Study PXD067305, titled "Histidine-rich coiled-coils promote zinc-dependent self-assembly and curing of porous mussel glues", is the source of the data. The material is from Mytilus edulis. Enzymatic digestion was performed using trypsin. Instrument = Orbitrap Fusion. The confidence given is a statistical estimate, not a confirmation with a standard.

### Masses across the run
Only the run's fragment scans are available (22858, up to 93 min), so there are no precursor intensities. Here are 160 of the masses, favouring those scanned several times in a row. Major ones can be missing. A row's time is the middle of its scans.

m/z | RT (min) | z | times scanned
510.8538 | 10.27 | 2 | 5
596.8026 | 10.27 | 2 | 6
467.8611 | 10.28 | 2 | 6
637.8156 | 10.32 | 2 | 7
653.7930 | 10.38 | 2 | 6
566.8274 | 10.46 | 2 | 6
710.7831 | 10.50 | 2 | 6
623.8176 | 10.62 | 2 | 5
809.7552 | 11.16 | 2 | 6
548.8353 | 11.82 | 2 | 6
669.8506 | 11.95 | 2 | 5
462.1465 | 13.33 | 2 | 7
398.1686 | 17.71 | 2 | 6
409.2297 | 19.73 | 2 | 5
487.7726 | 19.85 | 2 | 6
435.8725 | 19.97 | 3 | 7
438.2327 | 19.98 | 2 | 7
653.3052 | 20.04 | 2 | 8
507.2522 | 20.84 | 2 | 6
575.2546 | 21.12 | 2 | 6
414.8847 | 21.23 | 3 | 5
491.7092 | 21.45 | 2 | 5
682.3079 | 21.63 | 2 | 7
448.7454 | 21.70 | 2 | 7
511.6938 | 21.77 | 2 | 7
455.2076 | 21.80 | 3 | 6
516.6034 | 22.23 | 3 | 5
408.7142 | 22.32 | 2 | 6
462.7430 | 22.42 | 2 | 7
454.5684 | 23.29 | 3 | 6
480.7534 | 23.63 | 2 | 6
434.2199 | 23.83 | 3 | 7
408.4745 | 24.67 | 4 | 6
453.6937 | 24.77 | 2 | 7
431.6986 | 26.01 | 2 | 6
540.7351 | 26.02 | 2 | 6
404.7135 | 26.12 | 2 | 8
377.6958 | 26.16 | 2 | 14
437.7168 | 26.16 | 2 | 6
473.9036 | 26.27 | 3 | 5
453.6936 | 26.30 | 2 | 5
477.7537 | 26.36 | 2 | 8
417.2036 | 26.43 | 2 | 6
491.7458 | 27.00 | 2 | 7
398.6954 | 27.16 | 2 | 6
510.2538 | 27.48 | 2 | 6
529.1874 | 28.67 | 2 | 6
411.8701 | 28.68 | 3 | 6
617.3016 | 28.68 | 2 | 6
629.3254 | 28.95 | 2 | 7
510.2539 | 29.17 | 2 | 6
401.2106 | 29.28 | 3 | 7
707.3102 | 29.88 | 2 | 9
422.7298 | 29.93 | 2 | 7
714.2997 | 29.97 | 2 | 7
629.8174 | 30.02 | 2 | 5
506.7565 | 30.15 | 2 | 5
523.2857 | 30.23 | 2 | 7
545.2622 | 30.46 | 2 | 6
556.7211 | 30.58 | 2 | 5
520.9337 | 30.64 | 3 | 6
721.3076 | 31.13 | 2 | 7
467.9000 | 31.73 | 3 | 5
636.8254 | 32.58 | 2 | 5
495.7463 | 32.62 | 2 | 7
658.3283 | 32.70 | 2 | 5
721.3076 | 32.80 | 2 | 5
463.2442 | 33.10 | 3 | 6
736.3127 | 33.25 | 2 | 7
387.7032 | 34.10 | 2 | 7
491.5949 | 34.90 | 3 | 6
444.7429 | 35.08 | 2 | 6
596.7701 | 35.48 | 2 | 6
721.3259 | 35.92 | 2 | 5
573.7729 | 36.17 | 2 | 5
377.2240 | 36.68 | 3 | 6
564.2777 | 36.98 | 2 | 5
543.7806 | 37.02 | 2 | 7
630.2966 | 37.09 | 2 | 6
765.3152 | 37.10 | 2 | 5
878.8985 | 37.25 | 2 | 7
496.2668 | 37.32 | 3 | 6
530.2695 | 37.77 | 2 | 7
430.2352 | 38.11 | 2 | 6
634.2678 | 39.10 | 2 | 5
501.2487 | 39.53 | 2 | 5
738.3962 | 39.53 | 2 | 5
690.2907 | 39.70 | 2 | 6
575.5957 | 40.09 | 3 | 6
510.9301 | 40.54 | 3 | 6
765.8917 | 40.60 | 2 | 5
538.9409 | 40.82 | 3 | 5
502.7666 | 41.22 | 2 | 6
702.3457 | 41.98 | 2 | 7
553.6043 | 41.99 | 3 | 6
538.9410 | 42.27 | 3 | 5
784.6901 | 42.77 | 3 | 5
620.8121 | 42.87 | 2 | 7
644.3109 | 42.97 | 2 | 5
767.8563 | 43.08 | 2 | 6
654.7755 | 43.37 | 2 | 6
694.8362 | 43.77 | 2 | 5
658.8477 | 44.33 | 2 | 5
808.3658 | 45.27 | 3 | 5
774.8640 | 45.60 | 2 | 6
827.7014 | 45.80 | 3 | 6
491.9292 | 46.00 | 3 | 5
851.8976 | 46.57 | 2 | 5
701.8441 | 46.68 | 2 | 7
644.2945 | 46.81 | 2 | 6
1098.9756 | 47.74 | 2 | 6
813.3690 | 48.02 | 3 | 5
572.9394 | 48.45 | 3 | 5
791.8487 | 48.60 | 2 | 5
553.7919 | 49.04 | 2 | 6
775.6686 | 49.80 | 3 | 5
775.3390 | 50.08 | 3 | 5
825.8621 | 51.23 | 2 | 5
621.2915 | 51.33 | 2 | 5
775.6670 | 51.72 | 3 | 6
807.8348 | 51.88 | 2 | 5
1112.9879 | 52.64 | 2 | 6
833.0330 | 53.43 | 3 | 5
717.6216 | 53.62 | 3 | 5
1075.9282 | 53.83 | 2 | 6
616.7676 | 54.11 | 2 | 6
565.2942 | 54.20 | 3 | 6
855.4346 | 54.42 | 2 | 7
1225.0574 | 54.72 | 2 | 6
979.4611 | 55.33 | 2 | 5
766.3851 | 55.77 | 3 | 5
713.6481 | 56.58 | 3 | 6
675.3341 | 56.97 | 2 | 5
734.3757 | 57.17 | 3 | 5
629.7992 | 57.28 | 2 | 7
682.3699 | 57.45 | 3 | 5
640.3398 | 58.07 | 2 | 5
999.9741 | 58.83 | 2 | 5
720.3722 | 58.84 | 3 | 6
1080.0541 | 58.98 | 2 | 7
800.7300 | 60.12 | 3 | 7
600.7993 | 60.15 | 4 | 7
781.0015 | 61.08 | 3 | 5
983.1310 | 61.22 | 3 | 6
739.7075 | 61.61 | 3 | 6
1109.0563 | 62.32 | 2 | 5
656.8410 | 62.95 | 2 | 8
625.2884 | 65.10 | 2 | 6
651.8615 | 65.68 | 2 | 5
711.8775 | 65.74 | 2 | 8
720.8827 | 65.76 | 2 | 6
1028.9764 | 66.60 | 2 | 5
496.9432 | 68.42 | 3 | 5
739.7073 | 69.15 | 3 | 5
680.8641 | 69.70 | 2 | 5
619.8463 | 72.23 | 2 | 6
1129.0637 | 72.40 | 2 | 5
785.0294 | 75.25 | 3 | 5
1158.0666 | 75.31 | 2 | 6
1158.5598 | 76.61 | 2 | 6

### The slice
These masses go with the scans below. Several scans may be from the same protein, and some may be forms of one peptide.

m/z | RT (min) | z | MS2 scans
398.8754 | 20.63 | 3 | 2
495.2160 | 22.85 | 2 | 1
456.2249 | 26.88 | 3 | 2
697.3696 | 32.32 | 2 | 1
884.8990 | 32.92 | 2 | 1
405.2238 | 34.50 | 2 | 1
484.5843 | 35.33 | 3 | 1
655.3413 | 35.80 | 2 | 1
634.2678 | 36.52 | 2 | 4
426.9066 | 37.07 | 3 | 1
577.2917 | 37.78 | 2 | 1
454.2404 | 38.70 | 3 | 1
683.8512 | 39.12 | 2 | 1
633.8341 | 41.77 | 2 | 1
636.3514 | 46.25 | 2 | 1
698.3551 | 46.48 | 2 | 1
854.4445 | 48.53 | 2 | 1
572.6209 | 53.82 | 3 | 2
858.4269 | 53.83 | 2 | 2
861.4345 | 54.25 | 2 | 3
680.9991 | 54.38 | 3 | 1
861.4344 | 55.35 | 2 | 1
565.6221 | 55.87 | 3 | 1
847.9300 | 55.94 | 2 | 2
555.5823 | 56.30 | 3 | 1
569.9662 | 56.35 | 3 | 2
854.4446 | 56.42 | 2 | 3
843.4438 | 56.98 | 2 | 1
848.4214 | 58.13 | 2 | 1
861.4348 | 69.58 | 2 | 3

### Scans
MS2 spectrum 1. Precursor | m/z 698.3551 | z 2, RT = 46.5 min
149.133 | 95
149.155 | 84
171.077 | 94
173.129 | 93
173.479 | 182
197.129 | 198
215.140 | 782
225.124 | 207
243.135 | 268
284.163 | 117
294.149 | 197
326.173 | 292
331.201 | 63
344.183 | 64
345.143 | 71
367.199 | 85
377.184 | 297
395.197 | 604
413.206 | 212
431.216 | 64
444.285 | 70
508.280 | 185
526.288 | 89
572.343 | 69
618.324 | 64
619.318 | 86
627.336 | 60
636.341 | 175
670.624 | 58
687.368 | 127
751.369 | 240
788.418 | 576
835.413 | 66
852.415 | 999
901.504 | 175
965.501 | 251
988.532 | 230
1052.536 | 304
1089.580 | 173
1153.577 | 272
Ranked matches:
1. ELTSITDQLTM[Oxidation]K - 99%
Source protein: Paramyosin (MEDL_24660, A0A8S3RM96)
Ions assigned:
a2: 215.140
b2-H2O: 225.124
b2: 243.135
y2: 294.149
b3-H2O: 326.173
y3-CH4SO: 331.201
b3: 344.183
int TDQ: 345.143
y3-H2O: 377.184
y3: 395.197
b4-H2O: 413.206
b4: 431.216
y4-CH4SO: 444.285
y4: 508.280
b5-H2O: 526.288
y5-CH4SO: 572.343
y5-NH3: 619.318
b6-H2O: 627.336
y5: 636.341
y6-CH4SO: 687.368
y6: 751.369
y7-CH4SO: 788.418
y7: 852.415
y8-CH4SO: 901.504
y8: 965.501
y9-CH4SO: 988.532
y9: 1052.536
y10-CH4SO: 1089.580
y10: 1153.577

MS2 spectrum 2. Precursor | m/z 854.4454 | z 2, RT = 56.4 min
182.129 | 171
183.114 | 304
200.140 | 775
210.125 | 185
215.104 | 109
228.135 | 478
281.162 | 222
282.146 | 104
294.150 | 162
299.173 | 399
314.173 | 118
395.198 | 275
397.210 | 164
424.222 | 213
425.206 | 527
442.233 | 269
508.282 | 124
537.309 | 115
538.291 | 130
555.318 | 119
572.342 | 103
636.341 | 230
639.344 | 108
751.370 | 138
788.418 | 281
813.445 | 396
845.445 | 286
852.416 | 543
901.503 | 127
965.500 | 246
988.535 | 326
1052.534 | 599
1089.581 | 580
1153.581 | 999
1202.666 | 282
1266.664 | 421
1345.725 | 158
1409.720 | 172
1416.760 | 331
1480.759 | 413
Against scan 1, this peptide measures about 312.18 Da heavier. Shared peaks include scan 1's y3, y4, y5, y6, y7, y8, y9 and y10. Moved by the same mass: scan 1's b2 to 555.318 (b5 here).
Ranked matches:
1. QVAE[Methyl]LTSITDQLTM[Oxidation]K - 90%
Source protein: Paramyosin (MEDL_24660, A0A8S3RM96)
Ions assigned:
a2: 200.140
b2-H2O: 210.125
int AE[Methyl]: 215.104
b2: 228.135
b3-H2O: 281.162
b3-NH3: 282.146
y2: 294.150
b3: 299.173
int VAE[Methyl]: 314.173
y3: 395.198
b4-H2O: 424.222
b4-NH3: 425.206
b4: 442.233
y4: 508.282
b5-H2O: 537.309
b5-NH3: 538.291
b5: 555.318
y5-CH4SO: 572.342
y5: 636.341
b6-NH3: 639.344
y6: 751.370
y7-CH4SO: 788.418
parent-H2O++: 845.445
y7: 852.416
y8-CH4SO: 901.503
y8: 965.500
y9-CH4SO: 988.535
y9: 1052.534
y10-CH4SO: 1089.581
y10: 1153.581
y11-CH4SO: 1202.666
y11: 1266.664
y12-CH4SO: 1345.725
y12: 1409.720
y13-CH4SO: 1416.760
y13: 1480.759

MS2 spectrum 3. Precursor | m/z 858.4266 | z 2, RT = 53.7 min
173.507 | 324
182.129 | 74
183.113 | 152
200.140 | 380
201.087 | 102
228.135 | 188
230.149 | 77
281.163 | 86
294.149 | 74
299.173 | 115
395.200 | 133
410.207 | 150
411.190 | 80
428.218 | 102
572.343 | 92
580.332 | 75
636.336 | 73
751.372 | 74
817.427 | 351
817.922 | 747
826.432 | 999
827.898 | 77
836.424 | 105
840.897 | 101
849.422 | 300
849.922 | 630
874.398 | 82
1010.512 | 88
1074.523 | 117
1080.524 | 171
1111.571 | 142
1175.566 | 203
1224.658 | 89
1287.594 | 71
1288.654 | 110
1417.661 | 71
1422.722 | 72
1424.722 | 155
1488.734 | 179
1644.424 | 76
Compared with scan 2, this peptide measures about 7.96 Da heavier. Shared peaks include scan 2's b2, b3, y2, y3 and y5. Moved by the same mass: that scan's y13 to 1488.734.
Ranked matches:
1. QVAELTSITDQLTM[Oxidation]K, carrying a sodium ion in place of a proton (+21.982 Da) at an undetermined site - 90%
Source protein: Paramyosin (MEDL_24660, A0A8S3RM96)
Ions assigned:
a2: 200.140
int AE: 201.087
b2: 228.135
y2-CH4SO: 230.149
b3-H2O: 281.163
y2: 294.149
b3: 299.173
y3: 395.200
b4-H2O: 410.207
b4-NH3: 411.190
b4: 428.218
y5-CH4SO: 572.343
y5: 636.336
parent-CH4SO++: 826.432
parent-H2O++: 849.422
parent-NH3++: 849.922
y7: 874.398
y9: 1074.523
b10: 1080.524
y10-CH4SO: 1111.571
y10: 1175.566
y11-CH4SO: 1224.658
y11: 1288.654
b13: 1422.722
y13: 1488.734

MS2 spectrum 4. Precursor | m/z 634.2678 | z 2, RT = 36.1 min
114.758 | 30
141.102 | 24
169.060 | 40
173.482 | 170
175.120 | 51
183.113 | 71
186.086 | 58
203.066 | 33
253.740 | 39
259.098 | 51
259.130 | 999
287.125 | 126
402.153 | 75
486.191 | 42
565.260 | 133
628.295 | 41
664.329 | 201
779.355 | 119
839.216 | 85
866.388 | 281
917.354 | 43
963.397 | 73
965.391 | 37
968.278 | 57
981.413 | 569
Ranked matches: unknown

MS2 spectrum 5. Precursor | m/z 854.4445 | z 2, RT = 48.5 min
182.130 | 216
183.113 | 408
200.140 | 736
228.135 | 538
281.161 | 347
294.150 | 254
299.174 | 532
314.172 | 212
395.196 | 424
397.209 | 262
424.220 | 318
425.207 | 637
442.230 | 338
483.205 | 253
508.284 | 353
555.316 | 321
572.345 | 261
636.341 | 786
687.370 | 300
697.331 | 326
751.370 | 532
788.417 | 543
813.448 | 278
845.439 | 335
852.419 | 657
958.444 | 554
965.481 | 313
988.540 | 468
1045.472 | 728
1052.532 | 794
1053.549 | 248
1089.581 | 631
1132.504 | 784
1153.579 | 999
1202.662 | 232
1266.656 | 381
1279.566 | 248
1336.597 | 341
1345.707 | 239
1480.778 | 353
The same precursor as scan 2, but 8 min earlier. Recurring here: that scan's y4, y5, y6, y7, y9, y10, y11 and y13.
Ranked matches:
1. QVAE[Methyl]LTSITDQLTM[Oxidation]K - 90%
Source protein: Paramyosin (MEDL_24660, A0A8S3RM96)
Ions assigned:
a2: 200.140
b2: 228.135
b3-H2O: 281.161
y2: 294.150
b3: 299.174
int VAE[Methyl]: 314.172
y3: 395.196
b4-H2O: 424.220
b4-NH3: 425.207
b4: 442.230
y4: 508.284
b5: 555.316
y5-CH4SO: 572.345
y5: 636.341
y6-CH4SO: 687.370
y6: 751.370
y7-CH4SO: 788.417
parent-H2O++: 845.439
y7: 852.419
y9-CH4SO: 988.540
y9: 1052.532
y10-CH4SO: 1089.581
y10: 1153.579
y11-CH4SO: 1202.662
y11: 1266.656
y13: 1480.778

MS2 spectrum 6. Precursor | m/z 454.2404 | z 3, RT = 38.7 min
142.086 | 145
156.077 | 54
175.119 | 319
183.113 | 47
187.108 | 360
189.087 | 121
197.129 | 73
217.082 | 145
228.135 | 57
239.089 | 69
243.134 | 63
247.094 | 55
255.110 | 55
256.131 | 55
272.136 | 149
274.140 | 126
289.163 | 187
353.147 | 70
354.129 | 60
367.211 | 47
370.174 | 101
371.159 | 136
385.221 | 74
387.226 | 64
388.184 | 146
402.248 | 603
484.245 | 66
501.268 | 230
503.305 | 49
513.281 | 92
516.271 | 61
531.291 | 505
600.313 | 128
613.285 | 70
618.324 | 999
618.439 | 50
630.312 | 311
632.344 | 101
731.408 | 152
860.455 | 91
Ranked matches:
1. NSK[Carboxymethyl]IEISELNR - 70%
2. other - 30%
Source protein: Keratin, type II cytoskeletal 1 (KRT1, P04264, Homo sapiens) (or a close relative), a common contaminant, if the peptide is right
Ions assigned:
y1: 175.119
int SE-CO: 189.087
int SE: 217.082
int LN: 228.135
int IE: 243.134
int SK[Carboxymethyl]-H2O: 256.131
y2-NH3: 272.136
int SK[Carboxymethyl]: 274.140
y2: 289.163
b3-H2O: 370.174
b3-NH3: 371.159
y3-NH3: 385.221
int SK[Carboxymethyl]I: 387.226
b3: 388.184
y3: 402.248
b4-NH3: 484.245
b4: 501.268
y4-H2O: 513.281
int SK[Carboxymethyl]IE: 516.271
y4: 531.291
y5-H2O: 600.313
b5-NH3: 613.285
y5: 618.324
b5: 630.312
y6: 731.408
y7: 860.455

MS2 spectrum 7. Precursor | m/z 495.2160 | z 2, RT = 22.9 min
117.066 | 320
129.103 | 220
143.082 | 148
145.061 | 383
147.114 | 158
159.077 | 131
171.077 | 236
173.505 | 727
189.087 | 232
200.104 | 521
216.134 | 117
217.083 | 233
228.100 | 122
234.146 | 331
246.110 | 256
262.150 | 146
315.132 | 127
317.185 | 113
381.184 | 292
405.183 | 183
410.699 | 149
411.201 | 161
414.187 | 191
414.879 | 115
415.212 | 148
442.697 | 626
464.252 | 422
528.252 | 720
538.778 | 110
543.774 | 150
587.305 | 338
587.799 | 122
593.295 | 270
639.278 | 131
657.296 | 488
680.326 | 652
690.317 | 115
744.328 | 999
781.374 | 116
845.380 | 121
Ranked matches:
1. SGTSEFM[Oxidation]SK - 99%
Source protein: HSP90B (MEDL_30204, A0A8S3S5L7)
Ions assigned:
a2: 117.066
y1-H2O: 129.103
b2: 145.061
y1: 147.114
int GT: 159.077
int TS-H2O: 171.077
int TS: 189.087
y2-H2O: 216.134
int SE: 217.083
b3-H2O: 228.100
y2: 234.146
b3: 246.110
b4-H2O: 315.132
y3-CH4SO: 317.185
y3: 381.184
y7-H2O++: 414.187
y8-H2O++: 442.697
y4-CH4SO: 464.252
y4: 528.252
y5-CH4SO: 593.295
y5-H2O: 639.278
y5: 657.296
y6-CH4SO: 680.326
y6: 744.328
y7-CH4SO: 781.374
y7: 845.380

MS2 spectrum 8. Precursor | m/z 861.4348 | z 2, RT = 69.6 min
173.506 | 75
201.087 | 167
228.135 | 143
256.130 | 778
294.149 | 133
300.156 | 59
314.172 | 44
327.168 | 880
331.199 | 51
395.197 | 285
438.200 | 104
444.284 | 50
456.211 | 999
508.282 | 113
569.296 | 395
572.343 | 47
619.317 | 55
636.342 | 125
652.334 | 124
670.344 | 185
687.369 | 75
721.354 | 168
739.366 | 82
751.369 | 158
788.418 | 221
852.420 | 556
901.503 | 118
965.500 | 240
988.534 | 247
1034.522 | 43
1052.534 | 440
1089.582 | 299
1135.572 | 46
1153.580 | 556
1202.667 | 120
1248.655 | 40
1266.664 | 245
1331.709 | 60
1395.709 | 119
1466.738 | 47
Compared with scan 3, this peptide measures about 6.02 Da heavier. Shared peaks include that scan's y2, y3 and y5.
Ranked matches:
1. [Formyl]-QVAELTSITDQLTM[Oxidation]K - 90%
Source protein: Paramyosin (MEDL_24660, A0A8S3RM96)
Ions assigned:
int AE: 201.087
a2: 228.135
b2: 256.130
y2: 294.149
int VAE: 300.156
int AEL: 314.172
b3: 327.168
y3-CH4SO: 331.199
y3: 395.197
b4-H2O: 438.200
y4-CH4SO: 444.284
b4: 456.211
y4: 508.282
b5: 569.296
y5-CH4SO: 572.343
y5-NH3: 619.317
y5: 636.342
b6-H2O: 652.334
b6: 670.344
y6-CH4SO: 687.369
b7-H2O: 739.366
y6: 751.369
y7-CH4SO: 788.418
y7: 852.420
y8-CH4SO: 901.503
y8: 965.500
y9-CH4SO: 988.534
y9-H2O: 1034.522
y9: 1052.534
y10-CH4SO: 1089.582
y10-H2O: 1135.572
y10: 1153.580
y11-CH4SO: 1202.667
y11-H2O: 1248.655
y11: 1266.664
y12-CH4SO: 1331.709
y12: 1395.709
y13: 1466.738

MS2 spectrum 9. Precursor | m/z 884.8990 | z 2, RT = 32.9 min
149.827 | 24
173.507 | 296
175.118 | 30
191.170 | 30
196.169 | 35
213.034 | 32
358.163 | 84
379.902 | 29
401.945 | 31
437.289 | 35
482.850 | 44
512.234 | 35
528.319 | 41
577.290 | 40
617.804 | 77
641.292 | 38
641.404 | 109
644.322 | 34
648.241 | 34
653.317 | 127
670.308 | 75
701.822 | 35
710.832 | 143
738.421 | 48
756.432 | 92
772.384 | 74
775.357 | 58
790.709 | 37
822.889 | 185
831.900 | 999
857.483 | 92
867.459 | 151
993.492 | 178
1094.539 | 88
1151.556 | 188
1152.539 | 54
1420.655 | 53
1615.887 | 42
Ranked matches: unknown

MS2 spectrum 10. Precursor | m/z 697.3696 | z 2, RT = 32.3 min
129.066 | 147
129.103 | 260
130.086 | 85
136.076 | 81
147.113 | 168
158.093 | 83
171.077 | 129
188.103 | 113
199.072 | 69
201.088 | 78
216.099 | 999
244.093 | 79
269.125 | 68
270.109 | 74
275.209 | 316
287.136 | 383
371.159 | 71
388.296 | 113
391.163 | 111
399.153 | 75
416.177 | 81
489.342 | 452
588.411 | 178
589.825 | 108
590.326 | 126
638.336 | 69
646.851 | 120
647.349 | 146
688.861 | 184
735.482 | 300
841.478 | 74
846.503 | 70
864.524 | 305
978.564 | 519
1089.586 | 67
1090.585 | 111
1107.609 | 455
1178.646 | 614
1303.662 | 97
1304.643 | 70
Ranked matches:
1. TNAENEFVTIKK - 99%
Source protein: Keratin, type II cytoskeletal 1 (KRT1, P04264, Homo sapiens) (or a close relative), a common contaminant
Ions assigned:
y1-H2O: 129.103
y1-NH3: 130.086
y1: 147.113
a2: 188.103
b2-NH3: 199.072
int AE: 201.088
b2: 216.099
int EN: 244.093
b3-H2O: 269.125
b3-NH3: 270.109
y2: 275.209
b3: 287.136
y3: 388.296
int NEF: 391.163
b4-NH3: 399.153
b4: 416.177
y4: 489.342
y5: 588.411
y10++: 589.825
y10++ isotope: 590.326
y11-NH3++: 638.336
y11++: 646.851
y11++ isotope: 647.349
parent-NH3++: 688.861
y6: 735.482
y7-H2O: 846.503
y7: 864.524
y8: 978.564
y9-NH3: 1090.585
y9: 1107.609
y10: 1178.646

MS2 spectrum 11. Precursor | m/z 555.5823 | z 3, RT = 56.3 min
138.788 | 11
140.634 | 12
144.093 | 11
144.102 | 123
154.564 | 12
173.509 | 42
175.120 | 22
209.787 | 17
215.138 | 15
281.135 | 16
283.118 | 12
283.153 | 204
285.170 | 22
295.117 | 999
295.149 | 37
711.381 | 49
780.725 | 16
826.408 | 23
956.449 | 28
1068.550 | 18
Ranked matches: no reliable match

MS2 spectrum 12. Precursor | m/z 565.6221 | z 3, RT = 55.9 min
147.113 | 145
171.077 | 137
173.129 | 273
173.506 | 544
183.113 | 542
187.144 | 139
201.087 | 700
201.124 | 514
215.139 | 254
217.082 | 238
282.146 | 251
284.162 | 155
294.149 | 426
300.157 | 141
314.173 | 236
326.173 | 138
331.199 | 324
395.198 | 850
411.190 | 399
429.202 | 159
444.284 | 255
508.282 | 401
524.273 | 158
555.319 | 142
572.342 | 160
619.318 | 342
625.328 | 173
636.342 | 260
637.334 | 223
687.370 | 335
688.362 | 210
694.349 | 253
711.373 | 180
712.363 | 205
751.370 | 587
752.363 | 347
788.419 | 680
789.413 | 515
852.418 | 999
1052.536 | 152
Relative to scan 5, this peptide measures about 13.03 Da lighter. The peaks in common include that scan's y2, y3, y4, y5, y6, y7 and y9. Shifted by that mass: that scan's b4 to 429.202.
Ranked matches:
1. Q[Deamidated]VAELTSITDQLTM[Oxidation]K - 98%
Source protein: Paramyosin (MEDL_24660, A0A8S3RM96)
Ions assigned:
y1: 147.113
int LT-CO: 187.144
int AE: 201.087
a2: 201.124
int LT: 215.139
int TD: 217.082
b3-H2O: 282.146
y2: 294.149
b3: 300.157
int AEL: 314.173
y3-CH4SO: 331.199
y3: 395.198
b4-H2O: 411.190
b4: 429.202
y4-CH4SO: 444.284
y4: 508.282
b5-H2O: 524.273
y5-CH4SO: 572.342
y5-NH3: 619.318
b6-H2O: 625.328
y5: 636.342
y6-CH4SO: 687.370
y6: 751.370
y7-CH4SO: 788.419
y7: 852.418
y9: 1052.536

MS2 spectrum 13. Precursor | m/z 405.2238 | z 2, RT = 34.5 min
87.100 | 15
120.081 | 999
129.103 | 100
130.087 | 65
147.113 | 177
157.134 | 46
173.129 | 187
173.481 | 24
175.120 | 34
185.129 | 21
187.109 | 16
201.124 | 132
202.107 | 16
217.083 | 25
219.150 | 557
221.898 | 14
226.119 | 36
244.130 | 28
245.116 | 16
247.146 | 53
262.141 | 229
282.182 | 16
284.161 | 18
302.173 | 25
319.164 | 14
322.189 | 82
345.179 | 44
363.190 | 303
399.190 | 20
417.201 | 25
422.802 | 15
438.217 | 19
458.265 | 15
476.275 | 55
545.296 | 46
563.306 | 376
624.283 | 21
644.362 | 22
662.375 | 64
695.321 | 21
Ranked matches:
1. FVSLTDK - 99%
Source protein: HSP90B (MEDL_30204, A0A8S3S5L7)
Ions assigned:
imm(F): 120.081
y1-H2O: 129.103
y1-NH3: 130.087
y1: 147.113
int SL-CO: 173.129
int VS: 187.109
int SL: 201.124
int TD: 217.083
a2: 219.150
y2-H2O: 244.130
y2-NH3: 245.116
b2: 247.146
y2: 262.141
int SLT-H2O: 284.161
int SLT: 302.173
y3-H2O: 345.179
y3: 363.190
int SLTD: 417.201
y4-H2O: 458.265
y4: 476.275
y5-H2O: 545.296
y5: 563.306
y6-H2O: 644.362
y6: 662.375

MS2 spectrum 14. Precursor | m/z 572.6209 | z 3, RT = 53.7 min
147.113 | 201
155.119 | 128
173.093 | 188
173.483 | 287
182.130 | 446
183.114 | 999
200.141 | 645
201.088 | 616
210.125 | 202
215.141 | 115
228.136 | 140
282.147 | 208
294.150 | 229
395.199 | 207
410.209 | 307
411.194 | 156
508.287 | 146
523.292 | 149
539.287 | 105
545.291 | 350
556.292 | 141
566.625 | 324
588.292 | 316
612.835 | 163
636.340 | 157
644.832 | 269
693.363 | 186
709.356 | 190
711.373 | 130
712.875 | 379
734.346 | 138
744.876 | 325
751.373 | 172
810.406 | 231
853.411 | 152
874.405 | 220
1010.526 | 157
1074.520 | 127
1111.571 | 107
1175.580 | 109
The same neutral mass as scan 3, in a different charge state and at about the same time. Shared peaks include that scan's b2, y2, y3, y5, y7, y9 and y10.
Ranked matches:
1. QVAELTSITDQLTM[Oxidation]K and a sodium ion in place of a proton (+21.982 Da), position not fixed by the fragments - 90%
Source protein: Paramyosin (MEDL_24660, A0A8S3RM96)
Ions assigned:
y1: 147.113
int AE-CO: 173.093
a2: 200.141
int AE: 201.088
b2-H2O: 210.125
int LT: 215.141
b2: 228.136
b3-NH3: 282.147
y2: 294.150
y3: 395.199
b4-H2O: 410.209
b4-NH3: 411.194
y4: 508.287
b5-H2O: 523.292
y10-CH4SO++: 556.292
parent-H2O+++: 566.625
y10++: 588.292
y11-CH4SO++: 612.835
y5: 636.340
y11++: 644.832
y12++: 709.356
b7-H2O: 711.373
y13-CH4SO++: 712.875
y13++: 744.876
y7-CH4SO: 810.406
y7: 874.405
y9-CH4SO: 1010.526
y9: 1074.520
y10-CH4SO: 1111.571
y10: 1175.580

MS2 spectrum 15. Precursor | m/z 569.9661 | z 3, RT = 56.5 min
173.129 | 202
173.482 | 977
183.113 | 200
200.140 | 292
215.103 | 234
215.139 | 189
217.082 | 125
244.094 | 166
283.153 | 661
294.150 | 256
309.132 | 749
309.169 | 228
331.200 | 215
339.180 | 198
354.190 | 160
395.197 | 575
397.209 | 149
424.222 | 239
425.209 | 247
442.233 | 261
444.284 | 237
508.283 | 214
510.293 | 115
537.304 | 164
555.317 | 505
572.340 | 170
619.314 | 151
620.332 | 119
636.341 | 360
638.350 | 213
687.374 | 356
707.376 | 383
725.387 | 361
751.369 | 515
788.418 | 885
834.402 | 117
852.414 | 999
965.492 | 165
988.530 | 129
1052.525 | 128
Same neutral mass as scan 2, in a different charge state and at about the same time. Shared peaks include scan 2's y2, y3, y4, y5, y6, y7, y8 and y9.
Ranked matches:
1. QVAE[Methyl]LTSITDQLTM[Oxidation]K - 85%
2. other - 15%
Source protein: Paramyosin (MEDL_24660, A0A8S3RM96)
Ions assigned:
a2: 200.140
int AE[Methyl]: 215.103
int LT: 215.139
int TD: 217.082
int DQ: 244.094
y2: 294.150
y3-CH4SO: 331.200
y3: 395.197
b4-H2O: 424.222
b4-NH3: 425.209
b4: 442.233
y4-CH4SO: 444.284
y4: 508.283
b5-H2O: 537.304
b5: 555.317
y5-CH4SO: 572.340
y5-NH3: 619.314
y5: 636.341
b6-H2O: 638.350
y6-CH4SO: 687.374
b7-H2O: 725.387
y6: 751.369
y7-CH4SO: 788.418
y7-H2O: 834.402
y7: 852.414
y8: 965.492
y9-CH4SO: 988.530
y9: 1052.525

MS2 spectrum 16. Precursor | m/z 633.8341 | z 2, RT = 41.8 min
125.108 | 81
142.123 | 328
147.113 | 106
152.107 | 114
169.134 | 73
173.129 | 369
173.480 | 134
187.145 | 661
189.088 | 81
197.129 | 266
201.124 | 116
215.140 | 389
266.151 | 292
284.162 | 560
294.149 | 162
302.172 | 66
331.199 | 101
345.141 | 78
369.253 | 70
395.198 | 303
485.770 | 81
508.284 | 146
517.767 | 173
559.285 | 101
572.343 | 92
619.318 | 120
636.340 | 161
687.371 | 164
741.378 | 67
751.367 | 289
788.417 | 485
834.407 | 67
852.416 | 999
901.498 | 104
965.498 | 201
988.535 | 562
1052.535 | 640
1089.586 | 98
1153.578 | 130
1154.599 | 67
Against scan 1, the neutral mass is about 129.04 Da lighter. Shared peaks include scan 1's y3, y4, y5, y6, y7, y8, y9 and y10. Moved by the same mass: that scan's b3 to 215.140 (b2 here), b4 to 302.172 (b3 here).
Ranked matches:
1. LTSITDQLTM[Oxidation]K - 99%
Source protein: Paramyosin (MEDL_24660, A0A8S3RM96)
Ions assigned:
y1: 147.113
int SI-CO: 173.129
a2: 187.145
int TS: 189.088
b2-H2O: 197.129
int SI: 201.124
b2: 215.140
b3-H2O: 284.162
y2: 294.149
b3: 302.172
y3-CH4SO: 331.199
int TDQ: 345.141
y3: 395.198
y4: 508.284
y9-H2O++: 517.767
y5-CH4SO: 572.343
y5-NH3: 619.318
y5: 636.340
y6-CH4SO: 687.371
b7-H2O: 741.378
y6: 751.367
y7-CH4SO: 788.417
y7-H2O: 834.407
y7: 852.416
y8-CH4SO: 901.498
y8: 965.498
y9-CH4SO: 988.535
y9: 1052.535
y10-CH4SO: 1089.586
y10: 1153.578

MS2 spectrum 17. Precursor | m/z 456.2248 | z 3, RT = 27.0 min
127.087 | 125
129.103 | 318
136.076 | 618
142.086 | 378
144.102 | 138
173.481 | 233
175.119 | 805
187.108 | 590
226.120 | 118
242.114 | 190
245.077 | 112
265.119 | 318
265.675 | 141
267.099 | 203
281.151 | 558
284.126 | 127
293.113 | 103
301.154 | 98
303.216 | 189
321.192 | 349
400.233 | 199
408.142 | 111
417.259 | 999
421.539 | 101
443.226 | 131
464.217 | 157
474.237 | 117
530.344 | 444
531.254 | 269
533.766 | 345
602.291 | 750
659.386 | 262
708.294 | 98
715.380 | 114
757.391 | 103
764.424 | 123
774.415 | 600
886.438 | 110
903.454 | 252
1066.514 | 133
Ranked matches:
1. NK[Carboxymethyl]YEDEINKR - 75%
2. other - 25%
Source protein: Keratin, type II cytoskeletal 1 (KRT1, P04264, Homo sapiens) (or a close relative), a common contaminant, if the peptide is right
Ions assigned:
imm(Y): 136.076
y1: 175.119
int ED: 245.077
int YE-CO: 265.119
y4++: 265.675
b2-NH3: 284.126
int YE: 293.113
b2: 301.154
y2: 303.216
y5-H2O++: 321.192
y3-NH3: 400.233
int YED: 408.142
y3: 417.259
y7-H2O++: 443.226
b3: 464.217
y4: 530.344
y8++: 533.766
y5: 659.386
b5: 708.294
y6-NH3: 757.391
y6: 774.415
y7-NH3: 886.438
y7: 903.454
y8: 1066.514

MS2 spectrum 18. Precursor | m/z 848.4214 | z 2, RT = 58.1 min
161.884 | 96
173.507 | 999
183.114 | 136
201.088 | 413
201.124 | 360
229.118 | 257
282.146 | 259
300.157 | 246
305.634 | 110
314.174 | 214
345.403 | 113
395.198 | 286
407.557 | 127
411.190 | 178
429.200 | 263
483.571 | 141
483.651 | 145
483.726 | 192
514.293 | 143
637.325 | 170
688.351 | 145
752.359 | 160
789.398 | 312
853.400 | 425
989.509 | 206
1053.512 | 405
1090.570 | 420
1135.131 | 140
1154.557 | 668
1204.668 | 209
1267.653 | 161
Relative to scan 12, this peptide measures about 0.98 Da heavier. Recurring here: that scan's b3, b4 and y3. Shifted by that mass: that scan's y5 to 637.325, y6 to 752.359, y7 to 853.400, y9 to 1053.512.
Ranked matches:
1. Q[Deamidated]VAELTSITDQ[Deamidated]LTM[Oxidation]K - 99%
Source protein: Paramyosin (MEDL_24660, A0A8S3RM96)
Ions assigned:
int AE: 201.088
a2: 201.124
b2: 229.118
b3-H2O: 282.146
b3: 300.157
int AEL: 314.174
y3: 395.198
b4-H2O: 411.190
b4: 429.200
y5: 637.325
y6-CH4SO: 688.351
y6: 752.359
y7-CH4SO: 789.398
y7: 853.400
y9: 1053.512
y10-CH4SO: 1090.570
y10: 1154.557
y11: 1267.653

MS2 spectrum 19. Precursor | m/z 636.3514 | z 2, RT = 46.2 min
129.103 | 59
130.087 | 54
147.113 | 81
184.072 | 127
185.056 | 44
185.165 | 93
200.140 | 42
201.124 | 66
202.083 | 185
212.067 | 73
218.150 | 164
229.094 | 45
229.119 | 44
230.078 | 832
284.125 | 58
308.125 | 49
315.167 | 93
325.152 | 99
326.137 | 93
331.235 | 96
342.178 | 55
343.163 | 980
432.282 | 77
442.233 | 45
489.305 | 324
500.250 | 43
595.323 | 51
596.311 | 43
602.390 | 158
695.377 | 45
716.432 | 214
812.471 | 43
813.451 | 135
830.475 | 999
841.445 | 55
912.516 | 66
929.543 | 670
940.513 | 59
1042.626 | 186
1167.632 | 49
Ranked matches:
1. NDLVNNLGTIAK - 99%
Source protein: HSP90B (MEDL_30204, A0A8S3S5L7)
Ions assigned:
y1-H2O: 129.103
y1-NH3: 130.087
y1: 147.113
y2-H2O: 200.140
y2-NH3: 201.124
a2: 202.083
b2-H2O: 212.067
y2: 218.150
int NN: 229.094
int DL: 229.119
b2: 230.078
a3: 315.167
b3-H2O: 325.152
b3-NH3: 326.137
y3: 331.235
int NNL: 342.178
b3: 343.163
y4: 432.282
b4: 442.233
y5: 489.305
y6: 602.390
y7: 716.432
y8-H2O: 812.471
y8-NH3: 813.451
y8: 830.475
y9-NH3: 912.516
y9: 929.543
y10: 1042.626

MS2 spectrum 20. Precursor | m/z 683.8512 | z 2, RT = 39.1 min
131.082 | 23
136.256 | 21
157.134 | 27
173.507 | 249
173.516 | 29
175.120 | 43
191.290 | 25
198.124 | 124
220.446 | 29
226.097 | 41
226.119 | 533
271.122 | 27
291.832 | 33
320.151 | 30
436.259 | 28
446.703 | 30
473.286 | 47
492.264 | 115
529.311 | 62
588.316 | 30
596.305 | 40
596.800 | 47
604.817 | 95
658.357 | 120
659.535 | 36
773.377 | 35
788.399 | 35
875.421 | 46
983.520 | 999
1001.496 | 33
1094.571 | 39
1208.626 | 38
Ranked matches:
1. SAPQPLDEGPSLR - 99%
Source protein: Uncharacterized protein (MEDL_40588, A0A8S3T0Z7)
Ions assigned:
a2: 131.082
y1: 175.120
int PQ-CO: 198.124
int PQ: 226.119
int PQPL: 436.259
y9++: 492.264
y5: 529.311
y11-NH3++: 596.305
y11++: 604.817
y6: 658.357
y7: 773.377
y9: 983.520
y11: 1208.626

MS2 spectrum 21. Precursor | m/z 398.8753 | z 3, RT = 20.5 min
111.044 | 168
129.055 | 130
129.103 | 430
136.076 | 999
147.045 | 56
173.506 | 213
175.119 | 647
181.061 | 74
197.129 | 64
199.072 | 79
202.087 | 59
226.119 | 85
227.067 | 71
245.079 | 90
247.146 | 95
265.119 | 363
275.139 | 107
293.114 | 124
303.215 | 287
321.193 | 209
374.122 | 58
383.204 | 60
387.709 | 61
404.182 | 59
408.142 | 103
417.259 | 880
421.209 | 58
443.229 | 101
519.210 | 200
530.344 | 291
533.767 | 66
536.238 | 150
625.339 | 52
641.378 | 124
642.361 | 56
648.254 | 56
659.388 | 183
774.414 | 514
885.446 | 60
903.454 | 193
Ranked matches:
1. KYEDEINKR - 99%
Source protein: Keratin, type II cytoskeletal 1 (KRT1, P04264, Homo sapiens) (or a close relative), a common contaminant
Ions assigned:
imm(Y): 136.076
y1: 175.119
int ED-H2O: 227.067
int ED: 245.079
int YE-CO: 265.119
b2-NH3: 275.139
int YE: 293.114
y2: 303.215
y5-H2O++: 321.193
int EDE: 374.122
y6++: 387.709
b3-NH3: 404.182
int YED: 408.142
y3: 417.259
b3: 421.209
y7-H2O++: 443.229
b4-NH3: 519.210
y4: 530.344
y8++: 533.767
b4: 536.238
y5-H2O: 641.378
y5-NH3: 642.361
b5-NH3: 648.254
y5: 659.388
y6: 774.414
y7-H2O: 885.446
y7: 903.454

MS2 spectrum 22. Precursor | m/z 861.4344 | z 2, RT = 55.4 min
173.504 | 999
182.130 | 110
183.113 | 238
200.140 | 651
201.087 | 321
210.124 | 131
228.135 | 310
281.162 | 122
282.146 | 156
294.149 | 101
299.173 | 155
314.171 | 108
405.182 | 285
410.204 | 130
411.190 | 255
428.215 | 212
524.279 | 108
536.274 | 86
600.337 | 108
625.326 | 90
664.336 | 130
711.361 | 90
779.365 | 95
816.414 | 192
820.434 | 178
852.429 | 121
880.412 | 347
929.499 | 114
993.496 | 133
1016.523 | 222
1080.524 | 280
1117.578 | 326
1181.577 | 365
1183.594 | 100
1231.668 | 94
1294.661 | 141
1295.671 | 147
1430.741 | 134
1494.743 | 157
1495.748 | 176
Compared with scan 14, this peptide measures about 6.01 Da heavier. Shared peaks include that scan's b2 and y2. Shifted by that mass: that scan's y7 to 880.412, y9 to 1080.524, y10 to 1181.577.
Ranked matches:
1. QVAELTSITDQLT[Formyl]M[Oxidation]K - 90%
Source protein: Paramyosin (MEDL_24660, A0A8S3RM96)
Ions assigned:
a2: 200.140
int AE: 201.087
b2-H2O: 210.124
b2: 228.135
b3-H2O: 281.162
b3-NH3: 282.146
y2: 294.149
b3: 299.173
int AEL: 314.171
y3-H2O: 405.182
b4-H2O: 410.204
b4-NH3: 411.190
b4: 428.215
b5-NH3: 524.279
y4: 536.274
y5-CH4SO: 600.337
b6-NH3: 625.326
y5: 664.336
y6: 779.365
y7-CH4SO: 816.414
parent-H2O++: 852.429
y7: 880.412
y8-CH4SO: 929.499
y8: 993.496
y9: 1080.524
y10-CH4SO: 1117.578
y10: 1181.577
y11: 1294.661
y11 isotope: 1295.671
y13-CH4SO: 1430.741
y13: 1494.743
y13 isotope: 1495.748

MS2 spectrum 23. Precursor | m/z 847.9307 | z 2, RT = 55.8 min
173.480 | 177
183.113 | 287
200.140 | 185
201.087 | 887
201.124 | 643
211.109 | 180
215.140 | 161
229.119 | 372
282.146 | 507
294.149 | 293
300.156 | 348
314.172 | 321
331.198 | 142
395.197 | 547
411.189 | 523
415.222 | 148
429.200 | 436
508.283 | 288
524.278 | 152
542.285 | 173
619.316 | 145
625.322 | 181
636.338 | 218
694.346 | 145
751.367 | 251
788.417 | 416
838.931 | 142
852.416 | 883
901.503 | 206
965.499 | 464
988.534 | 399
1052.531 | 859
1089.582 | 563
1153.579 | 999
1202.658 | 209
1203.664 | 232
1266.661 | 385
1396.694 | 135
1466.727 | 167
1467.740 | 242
Same neutral mass as scan 12, in a different charge state and at about the same time. The peaks in common include scan 12's b4, y2, y3, y4, y5, y6, y7 and y9.
Ranked matches:
1. Q[Deamidated]VAELTSITDQLTM[Oxidation]K - 99%
Source protein: Paramyosin (MEDL_24660, A0A8S3RM96)
Ions assigned:
int AE: 201.087
a2: 201.124
b2-H2O: 211.109
int LT: 215.140
b2: 229.119
b3-H2O: 282.146
y2: 294.149
b3: 300.156
int AEL: 314.172
y3-CH4SO: 331.198
y3: 395.197
b4-H2O: 411.189
int AELT: 415.222
b4: 429.200
y4: 508.283
b5-H2O: 524.278
b5: 542.285
y5-NH3: 619.316
b6-H2O: 625.322
y5: 636.338
y6: 751.367
y7-CH4SO: 788.417
parent-H2O++: 838.931
y7: 852.416
y8-CH4SO: 901.503
y8: 965.499
y9-CH4SO: 988.534
y9: 1052.531
y10-CH4SO: 1089.582
y10: 1153.579
y11-CH4SO: 1202.658
y11-CH4SO isotope: 1203.664
y11: 1266.661

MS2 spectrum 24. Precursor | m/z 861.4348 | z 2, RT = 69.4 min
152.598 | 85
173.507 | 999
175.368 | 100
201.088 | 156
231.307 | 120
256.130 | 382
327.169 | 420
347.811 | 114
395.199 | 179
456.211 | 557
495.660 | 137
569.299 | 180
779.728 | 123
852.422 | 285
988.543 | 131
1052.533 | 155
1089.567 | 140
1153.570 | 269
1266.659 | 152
Same precursor as scan 8 and at about the same time. The peaks in common include scan 8's b3, b4, b5, y3, y7, y9, y10 and y11.
Ranked matches:
1. [Formyl]-QVAELTSITDQLTM[Oxidation]K - 90%
Source protein: Paramyosin (MEDL_24660, A0A8S3RM96)
Ions assigned:
int AE: 201.088
b2: 256.130
b3: 327.169
y3: 395.199
b4: 456.211
b5: 569.299
y7: 852.422
y9: 1052.533
y10: 1153.570
y11: 1266.659

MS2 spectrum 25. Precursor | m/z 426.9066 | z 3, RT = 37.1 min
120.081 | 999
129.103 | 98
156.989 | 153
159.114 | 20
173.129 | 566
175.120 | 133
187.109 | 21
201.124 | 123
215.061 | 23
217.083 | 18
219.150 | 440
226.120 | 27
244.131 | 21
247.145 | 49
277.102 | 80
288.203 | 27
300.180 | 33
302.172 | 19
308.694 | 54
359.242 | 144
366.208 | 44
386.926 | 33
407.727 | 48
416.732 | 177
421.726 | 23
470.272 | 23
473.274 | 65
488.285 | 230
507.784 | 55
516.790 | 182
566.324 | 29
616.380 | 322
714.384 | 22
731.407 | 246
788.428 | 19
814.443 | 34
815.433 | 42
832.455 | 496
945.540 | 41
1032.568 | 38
Relative to scan 13, this peptide measures about 469.26 Da heavier. Shared peaks include that scan's b2. Moved by the same mass: that scan's y1 to 616.380 (y5 here), y2 to 731.407 (y6 here), y3 to 832.455 (y7 here), y4 to 945.540 (y8 here), y5 to 1032.568 (y9 here).
Ranked matches:
1. FVSLTDKEALR - 99%
Source protein: HSP90B (MEDL_30204, A0A8S3S5L7)
Ions assigned:
imm(F): 120.081
int VS-CO: 159.114
int SL-CO: 173.129
y1: 175.120
int VS: 187.109
int SL: 201.124
int TD: 217.083
a2: 219.150
int DK: 244.131
b2: 247.145
y2: 288.203
y5-NH3++: 300.180
int SLT: 302.172
y5++: 308.694
y3: 359.242
y6++: 366.208
y7-H2O++: 407.727
y7++: 416.732
y4-H2O: 470.272
y8++: 473.274
y4: 488.285
y9-H2O++: 507.784
y9++: 516.790
y10++: 566.324
y5: 616.380
y6-NH3: 714.384
y6: 731.407
y7-H2O: 814.443
y7-NH3: 815.433
y7: 832.455
y8: 945.540
y9: 1032.568

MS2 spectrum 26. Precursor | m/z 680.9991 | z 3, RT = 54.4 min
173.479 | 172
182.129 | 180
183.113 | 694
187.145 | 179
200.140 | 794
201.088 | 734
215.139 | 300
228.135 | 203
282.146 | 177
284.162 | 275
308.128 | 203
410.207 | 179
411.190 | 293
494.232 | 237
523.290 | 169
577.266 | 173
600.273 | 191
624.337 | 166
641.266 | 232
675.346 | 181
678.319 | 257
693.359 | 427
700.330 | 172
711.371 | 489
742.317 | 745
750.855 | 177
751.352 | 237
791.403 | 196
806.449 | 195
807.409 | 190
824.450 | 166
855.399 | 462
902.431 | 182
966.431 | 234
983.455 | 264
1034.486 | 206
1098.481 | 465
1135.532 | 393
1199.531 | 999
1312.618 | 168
Compared with scan 22, this peptide measures about 319.12 Da heavier. The peaks in common include scan 22's b2. Shifted by that mass: that scan's y4 to 855.399 (y6 here), y5 to 983.455 (y7 here), y6 to 1098.481 (y8 here), y7 to 1199.531 (y9 here), y8 to 1312.618 (y10 here).
Ranked matches:
1. QVAELTSITDQLTM[Oxidation]K[Carboxymethyl]C[Carboxymethyl]K - 75%
2. other - 25%
Source protein: Paramyosin (MEDL_24660, A0A8S3RM96), if the peptide is right
Ions assigned:
int LT-CO: 187.145
a2: 200.140
int AE: 201.088
int LT: 215.139
b2: 228.135
b3-NH3: 282.146
y2: 308.128
b4-H2O: 410.207
b4-NH3: 411.190
y3: 494.232
b5-H2O: 523.290
y4-CH4SO: 577.266
y9++: 600.273
b6-H2O: 624.337
y4: 641.266
y5-CH4SO: 678.319
y11++: 700.330
b7-H2O: 711.371
y5: 742.317
y12++: 750.855
y12++ isotope: 751.352
y6-CH4SO: 791.403
b8-H2O: 824.450
y6: 855.399
y7-NH3: 966.431
y7: 983.455
y8-CH4SO: 1034.486
y8: 1098.481
y9-CH4SO: 1135.532
y9: 1199.531
y10: 1312.618

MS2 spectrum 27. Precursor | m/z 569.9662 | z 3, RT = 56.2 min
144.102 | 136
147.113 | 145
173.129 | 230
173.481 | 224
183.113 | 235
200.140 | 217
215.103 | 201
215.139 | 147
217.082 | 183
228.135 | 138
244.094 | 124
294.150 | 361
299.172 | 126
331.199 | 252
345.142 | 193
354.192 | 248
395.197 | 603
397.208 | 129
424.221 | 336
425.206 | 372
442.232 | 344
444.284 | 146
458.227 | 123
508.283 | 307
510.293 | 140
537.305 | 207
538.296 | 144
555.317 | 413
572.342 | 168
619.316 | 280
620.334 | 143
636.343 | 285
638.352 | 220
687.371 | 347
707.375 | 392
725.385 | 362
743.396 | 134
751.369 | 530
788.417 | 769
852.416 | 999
Same precursor as scan 15 and at about the same time. The peaks in common include scan 15's b4, b5, y2, y3, y4, y5, y6 and y7.
Ranked matches:
1. QVAE[Methyl]LTSITDQLTM[Oxidation]K - 90%
Source protein: Paramyosin (MEDL_24660, A0A8S3RM96)
Ions assigned:
y1: 147.113
a2: 200.140
int AE[Methyl]: 215.103
int LT: 215.139
int TD: 217.082
b2: 228.135
int DQ: 244.094
y2: 294.150
b3: 299.172
y3-CH4SO: 331.199
int TDQ: 345.142
y3: 395.197
b4-H2O: 424.221
b4-NH3: 425.206
b4: 442.232
y4-CH4SO: 444.284
int ITDQ: 458.227
y4: 508.283
b5-H2O: 537.305
b5: 555.317
y5-CH4SO: 572.342
y5-NH3: 619.316
y5: 636.343
b6-H2O: 638.352
y6-CH4SO: 687.371
b7-H2O: 725.385
b7: 743.396
y6: 751.369
y7-CH4SO: 788.417
y7: 852.416

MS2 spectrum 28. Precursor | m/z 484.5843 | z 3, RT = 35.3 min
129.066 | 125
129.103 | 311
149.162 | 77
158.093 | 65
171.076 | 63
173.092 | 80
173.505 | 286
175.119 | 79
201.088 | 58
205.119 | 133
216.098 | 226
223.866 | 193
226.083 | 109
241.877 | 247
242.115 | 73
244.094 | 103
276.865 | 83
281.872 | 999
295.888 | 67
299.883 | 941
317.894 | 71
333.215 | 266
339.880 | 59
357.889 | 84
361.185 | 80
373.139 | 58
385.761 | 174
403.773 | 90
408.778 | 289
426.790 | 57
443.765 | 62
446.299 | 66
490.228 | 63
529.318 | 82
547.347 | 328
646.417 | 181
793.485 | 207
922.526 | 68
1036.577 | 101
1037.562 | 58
Ranked matches:
1. TNAENEFVTIKK[Carboxymethyl] - 40%
2. TNAENEFVTIK[Carboxymethyl]K - 35%
3. other - 25%
Source protein: Keratin, type II cytoskeletal 1 (KRT1, P04264, Homo sapiens) (or a close relative), a common contaminant, if the peptide is right
Ions assigned (first sequence):
y1: 205.119
b2: 216.098
y2: 333.215
int ENE: 373.139
y3: 446.299
int NEFV: 490.228
y4: 547.347
y5: 646.417
y6: 793.485
y7: 922.526
y8: 1036.577

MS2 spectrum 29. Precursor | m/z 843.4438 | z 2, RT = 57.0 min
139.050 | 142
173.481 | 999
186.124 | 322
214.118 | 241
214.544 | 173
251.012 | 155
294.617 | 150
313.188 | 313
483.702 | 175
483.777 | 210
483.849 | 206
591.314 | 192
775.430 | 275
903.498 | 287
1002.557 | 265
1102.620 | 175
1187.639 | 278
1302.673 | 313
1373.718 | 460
Ranked matches:
1. NVVADNAVQALSSELR - 99%
Source protein: Coiled-coil domain-containing protein 170 (MEDL_40098, A0A8S3SZR2)
Ions assigned:
a2: 186.124
b2: 214.118
b3: 313.188
y5: 591.314
y7: 775.430
y8: 903.498
y9: 1002.557
y11: 1187.639
y12: 1302.673
y13: 1373.718

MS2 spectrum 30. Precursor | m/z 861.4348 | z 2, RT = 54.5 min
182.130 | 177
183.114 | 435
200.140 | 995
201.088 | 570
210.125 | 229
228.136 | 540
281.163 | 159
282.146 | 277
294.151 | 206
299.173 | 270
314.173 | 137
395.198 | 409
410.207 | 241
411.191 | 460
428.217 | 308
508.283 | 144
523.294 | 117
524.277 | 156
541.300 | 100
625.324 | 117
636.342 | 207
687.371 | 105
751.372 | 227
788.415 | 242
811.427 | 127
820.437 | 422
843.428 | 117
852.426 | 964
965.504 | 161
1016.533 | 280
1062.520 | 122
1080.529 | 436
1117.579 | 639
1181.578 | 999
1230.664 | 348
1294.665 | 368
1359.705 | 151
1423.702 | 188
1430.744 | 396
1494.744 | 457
Same precursor as scan 8, but 15 min earlier. A modification may sit on another residue here, which would move the fragments between the two sites. Shared peaks include that scan's y2, y3, y4, y5, y6, y7 and y8.
Ranked matches:
1. QVAELTS[Formyl]ITDQLTM[Oxidation]K - 90%
Source protein: Paramyosin (MEDL_24660, A0A8S3RM96)
Ions assigned:
a2: 200.140
int AE: 201.088
b2-H2O: 210.125
b2: 228.136
b3-H2O: 281.163
b3-NH3: 282.146
y2: 294.151
b3: 299.173
int AEL: 314.173
y3: 395.198
b4-H2O: 410.207
b4-NH3: 411.191
b4: 428.217
y4: 508.283
b5-H2O: 523.294
b5-NH3: 524.277
b5: 541.300
b6-NH3: 625.324
y5: 636.342
y6-CH4SO: 687.371
y6: 751.372
y7-CH4SO: 788.415
y7: 852.426
y8: 965.504
y9-CH4SO: 1016.533
y9-H2O: 1062.520
y9: 1080.529
y10-CH4SO: 1117.579
y10: 1181.578
y11-CH4SO: 1230.664
y11: 1294.665
y12-CH4SO: 1359.705
y12: 1423.702
y13-CH4SO: 1430.744
y13: 1494.744

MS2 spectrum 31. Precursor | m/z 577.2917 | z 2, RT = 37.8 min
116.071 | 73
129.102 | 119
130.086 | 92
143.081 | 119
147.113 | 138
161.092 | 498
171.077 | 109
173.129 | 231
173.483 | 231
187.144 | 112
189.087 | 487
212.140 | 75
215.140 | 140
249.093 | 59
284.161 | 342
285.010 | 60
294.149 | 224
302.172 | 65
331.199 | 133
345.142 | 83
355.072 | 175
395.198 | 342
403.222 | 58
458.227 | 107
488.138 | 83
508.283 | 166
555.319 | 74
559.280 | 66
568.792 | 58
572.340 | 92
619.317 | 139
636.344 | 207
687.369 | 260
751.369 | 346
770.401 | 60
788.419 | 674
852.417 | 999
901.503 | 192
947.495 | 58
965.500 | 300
Relative to scan 16, this peptide measures about 113.08 Da lighter. The peaks in common include scan 16's y1, y2, y3, y4, y5, y6, y7 and y8. Moved by the same mass: scan 16's b3 to 189.087 (b2 here).
Ranked matches:
1. TSITDQLTM[Oxidation]K - 99%
Source protein: Paramyosin (MEDL_24660, A0A8S3RM96)
Ions assigned:
y1-H2O: 129.102
y1-NH3: 130.086
y1: 147.113
a2: 161.092
b2-H2O: 171.077
int IT-CO: 187.144
b2: 189.087
int IT: 215.140
int TM[Oxidation]: 249.093
b3-H2O: 284.161
y2: 294.149
b3: 302.172
y3-CH4SO: 331.199
int TDQ: 345.142
y3: 395.198
b4: 403.222
int ITDQ: 458.227
y4: 508.283
y5-CH4SO: 572.340
y5-NH3: 619.317
y5: 636.344
y6-CH4SO: 687.369
y6: 751.369
y7-CH4SO: 788.419
y7: 852.417
y8-CH4SO: 901.503
y8-H2O: 947.495
y8: 965.500

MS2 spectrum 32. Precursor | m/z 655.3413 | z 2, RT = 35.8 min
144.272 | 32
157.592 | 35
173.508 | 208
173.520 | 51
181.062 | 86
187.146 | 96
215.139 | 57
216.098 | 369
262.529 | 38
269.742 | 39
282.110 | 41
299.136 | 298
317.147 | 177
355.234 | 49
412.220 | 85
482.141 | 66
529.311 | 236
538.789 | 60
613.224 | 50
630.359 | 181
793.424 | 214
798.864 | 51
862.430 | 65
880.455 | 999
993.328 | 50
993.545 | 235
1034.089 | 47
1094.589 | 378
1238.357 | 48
Ranked matches:
1. SQTISYTPAVSR - 99%
Source protein: Uncharacterized protein (MEDL_40588, A0A8S3T0Z7)
Ions assigned:
int TI-CO: 187.146
int TI: 215.139
b2: 216.098
b3-H2O: 299.136
b3: 317.147
b4-H2O: 412.220
y5: 529.311
y10-H2O++: 538.789
y6: 630.359
y7: 793.424
y8: 880.455
y9: 993.545
y10: 1094.589

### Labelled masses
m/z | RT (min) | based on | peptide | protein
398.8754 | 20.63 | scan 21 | KYEDEINKR | KRT1 of Homo sapiens (or a close relative), a contaminant
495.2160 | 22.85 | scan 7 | SGTSEFM[Oxidation]SK | HSP90B (A0A8S3S5L7)
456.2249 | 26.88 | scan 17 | NK[Carboxymethyl]YEDEINKR (uncertain) | KRT1 of Homo sapiens (or a close relative), a contaminant, if the peptide is right
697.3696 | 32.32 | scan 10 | TNAENEFVTIKK | KRT1 of Homo sapiens (or a close relative), a contaminant
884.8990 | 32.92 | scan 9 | not assigned | -
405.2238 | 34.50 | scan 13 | FVSLTDK | HSP90B (A0A8S3S5L7)
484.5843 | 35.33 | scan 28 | TNAENEFVTIKK[Carboxymethyl] (only a guess) | KRT1 of Homo sapiens (or a close relative), a contaminant, if the peptide is right
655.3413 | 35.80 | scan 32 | SQTISYTPAVSR | Uncharacterized protein (A0A8S3T0Z7)
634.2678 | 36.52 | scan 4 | not assigned | -
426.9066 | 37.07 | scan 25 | FVSLTDKEALR | HSP90B (A0A8S3S5L7)
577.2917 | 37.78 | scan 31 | TSITDQLTM[Oxidation]K | Paramyosin (A0A8S3RM96)
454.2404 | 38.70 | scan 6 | NSK[Carboxymethyl]IEISELNR (uncertain) | KRT1 of Homo sapiens (or a close relative), a contaminant, if the peptide is right
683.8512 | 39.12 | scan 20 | SAPQPLDEGPSLR | Uncharacterized protein (A0A8S3T0Z7)
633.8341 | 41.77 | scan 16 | LTSITDQLTM[Oxidation]K | Paramyosin (A0A8S3RM96)
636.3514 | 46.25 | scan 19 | NDLVNNLGTIAK | HSP90B (A0A8S3S5L7)
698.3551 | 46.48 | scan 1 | ELTSITDQLTM[Oxidation]K | Paramyosin (A0A8S3RM96)
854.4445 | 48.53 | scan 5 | QVAE[Methyl]LTSITDQLTM[Oxidation]K | Paramyosin (A0A8S3RM96)
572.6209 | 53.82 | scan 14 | QVAELTSITDQLTM[Oxidation]K, carrying a sodium ion in place of a proton (+21.982 Da) at an undetermined site | Paramyosin (A0A8S3RM96)
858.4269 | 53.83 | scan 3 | QVAELTSITDQLTM[Oxidation]K with a sodium ion in place of a proton (+21.982 Da) (unlocalised) | Paramyosin (A0A8S3RM96)
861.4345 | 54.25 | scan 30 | QVAELTS[Formyl]ITDQLTM[Oxidation]K | Paramyosin (A0A8S3RM96)
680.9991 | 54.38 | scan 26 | QVAELTSITDQLTM[Oxidation]K[Carboxymethyl]C[Carboxymethyl]K (uncertain) | Paramyosin (A0A8S3RM96), if the peptide is right
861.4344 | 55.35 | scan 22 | QVAELTSITDQLT[Formyl]M[Oxidation]K | Paramyosin (A0A8S3RM96)
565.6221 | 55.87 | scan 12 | Q[Deamidated]VAELTSITDQLTM[Oxidation]K | Paramyosin (A0A8S3RM96)
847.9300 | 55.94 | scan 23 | Q[Deamidated]VAELTSITDQLTM[Oxidation]K | Paramyosin (A0A8S3RM96)
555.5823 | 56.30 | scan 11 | not assigned | -
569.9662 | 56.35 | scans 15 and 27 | QVAE[Methyl]LTSITDQLTM[Oxidation]K | Paramyosin (A0A8S3RM96)
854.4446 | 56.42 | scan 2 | QVAE[Methyl]LTSITDQLTM[Oxidation]K | Paramyosin (A0A8S3RM96)
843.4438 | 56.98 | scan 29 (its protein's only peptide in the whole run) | NVVADNAVQALSSELR | Coiled-coil domain-containing protein 170 (A0A8S3SZR2) (rests on one peptide)
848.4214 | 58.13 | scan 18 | Q[Deamidated]VAELTSITDQ[Deamidated]LTM[Oxidation]K | Paramyosin (A0A8S3RM96)
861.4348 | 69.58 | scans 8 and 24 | [Formyl]-QVAELTSITDQLTM[Oxidation]K | Paramyosin (A0A8S3RM96)

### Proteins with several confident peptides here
- Scans 1, 2, 3, 5, 8, 12, 14, 15, 16, 18, 22, 23, 24, 27, 30 and 31: 4 peptides of Paramyosin (MEDL_24660, A0A8S3RM96). These scans cover residues 787-801 of its 869 residues. Scan 26 may belong here too.
- Scans 7, 13, 19 and 25: 4 peptides of HSP90B (MEDL_30204, A0A8S3S5L7). These scans cover residues 119-129 and 159-179 of its 312 residues.
- Scans 10 and 21: 2 peptides of Keratin, type II cytoskeletal 1 (KRT1, P04264, Homo sapiens), a common contaminant. These scans cover residues 269-289 of its 644 residues. Scans 6, 17 and 28 may belong here too.
- Scans 20 and 32: 2 peptides of Uncharacterized protein (MEDL_40588, A0A8S3T0Z7). These scans cover residues 43-55 and 119-130 of its 194 residues.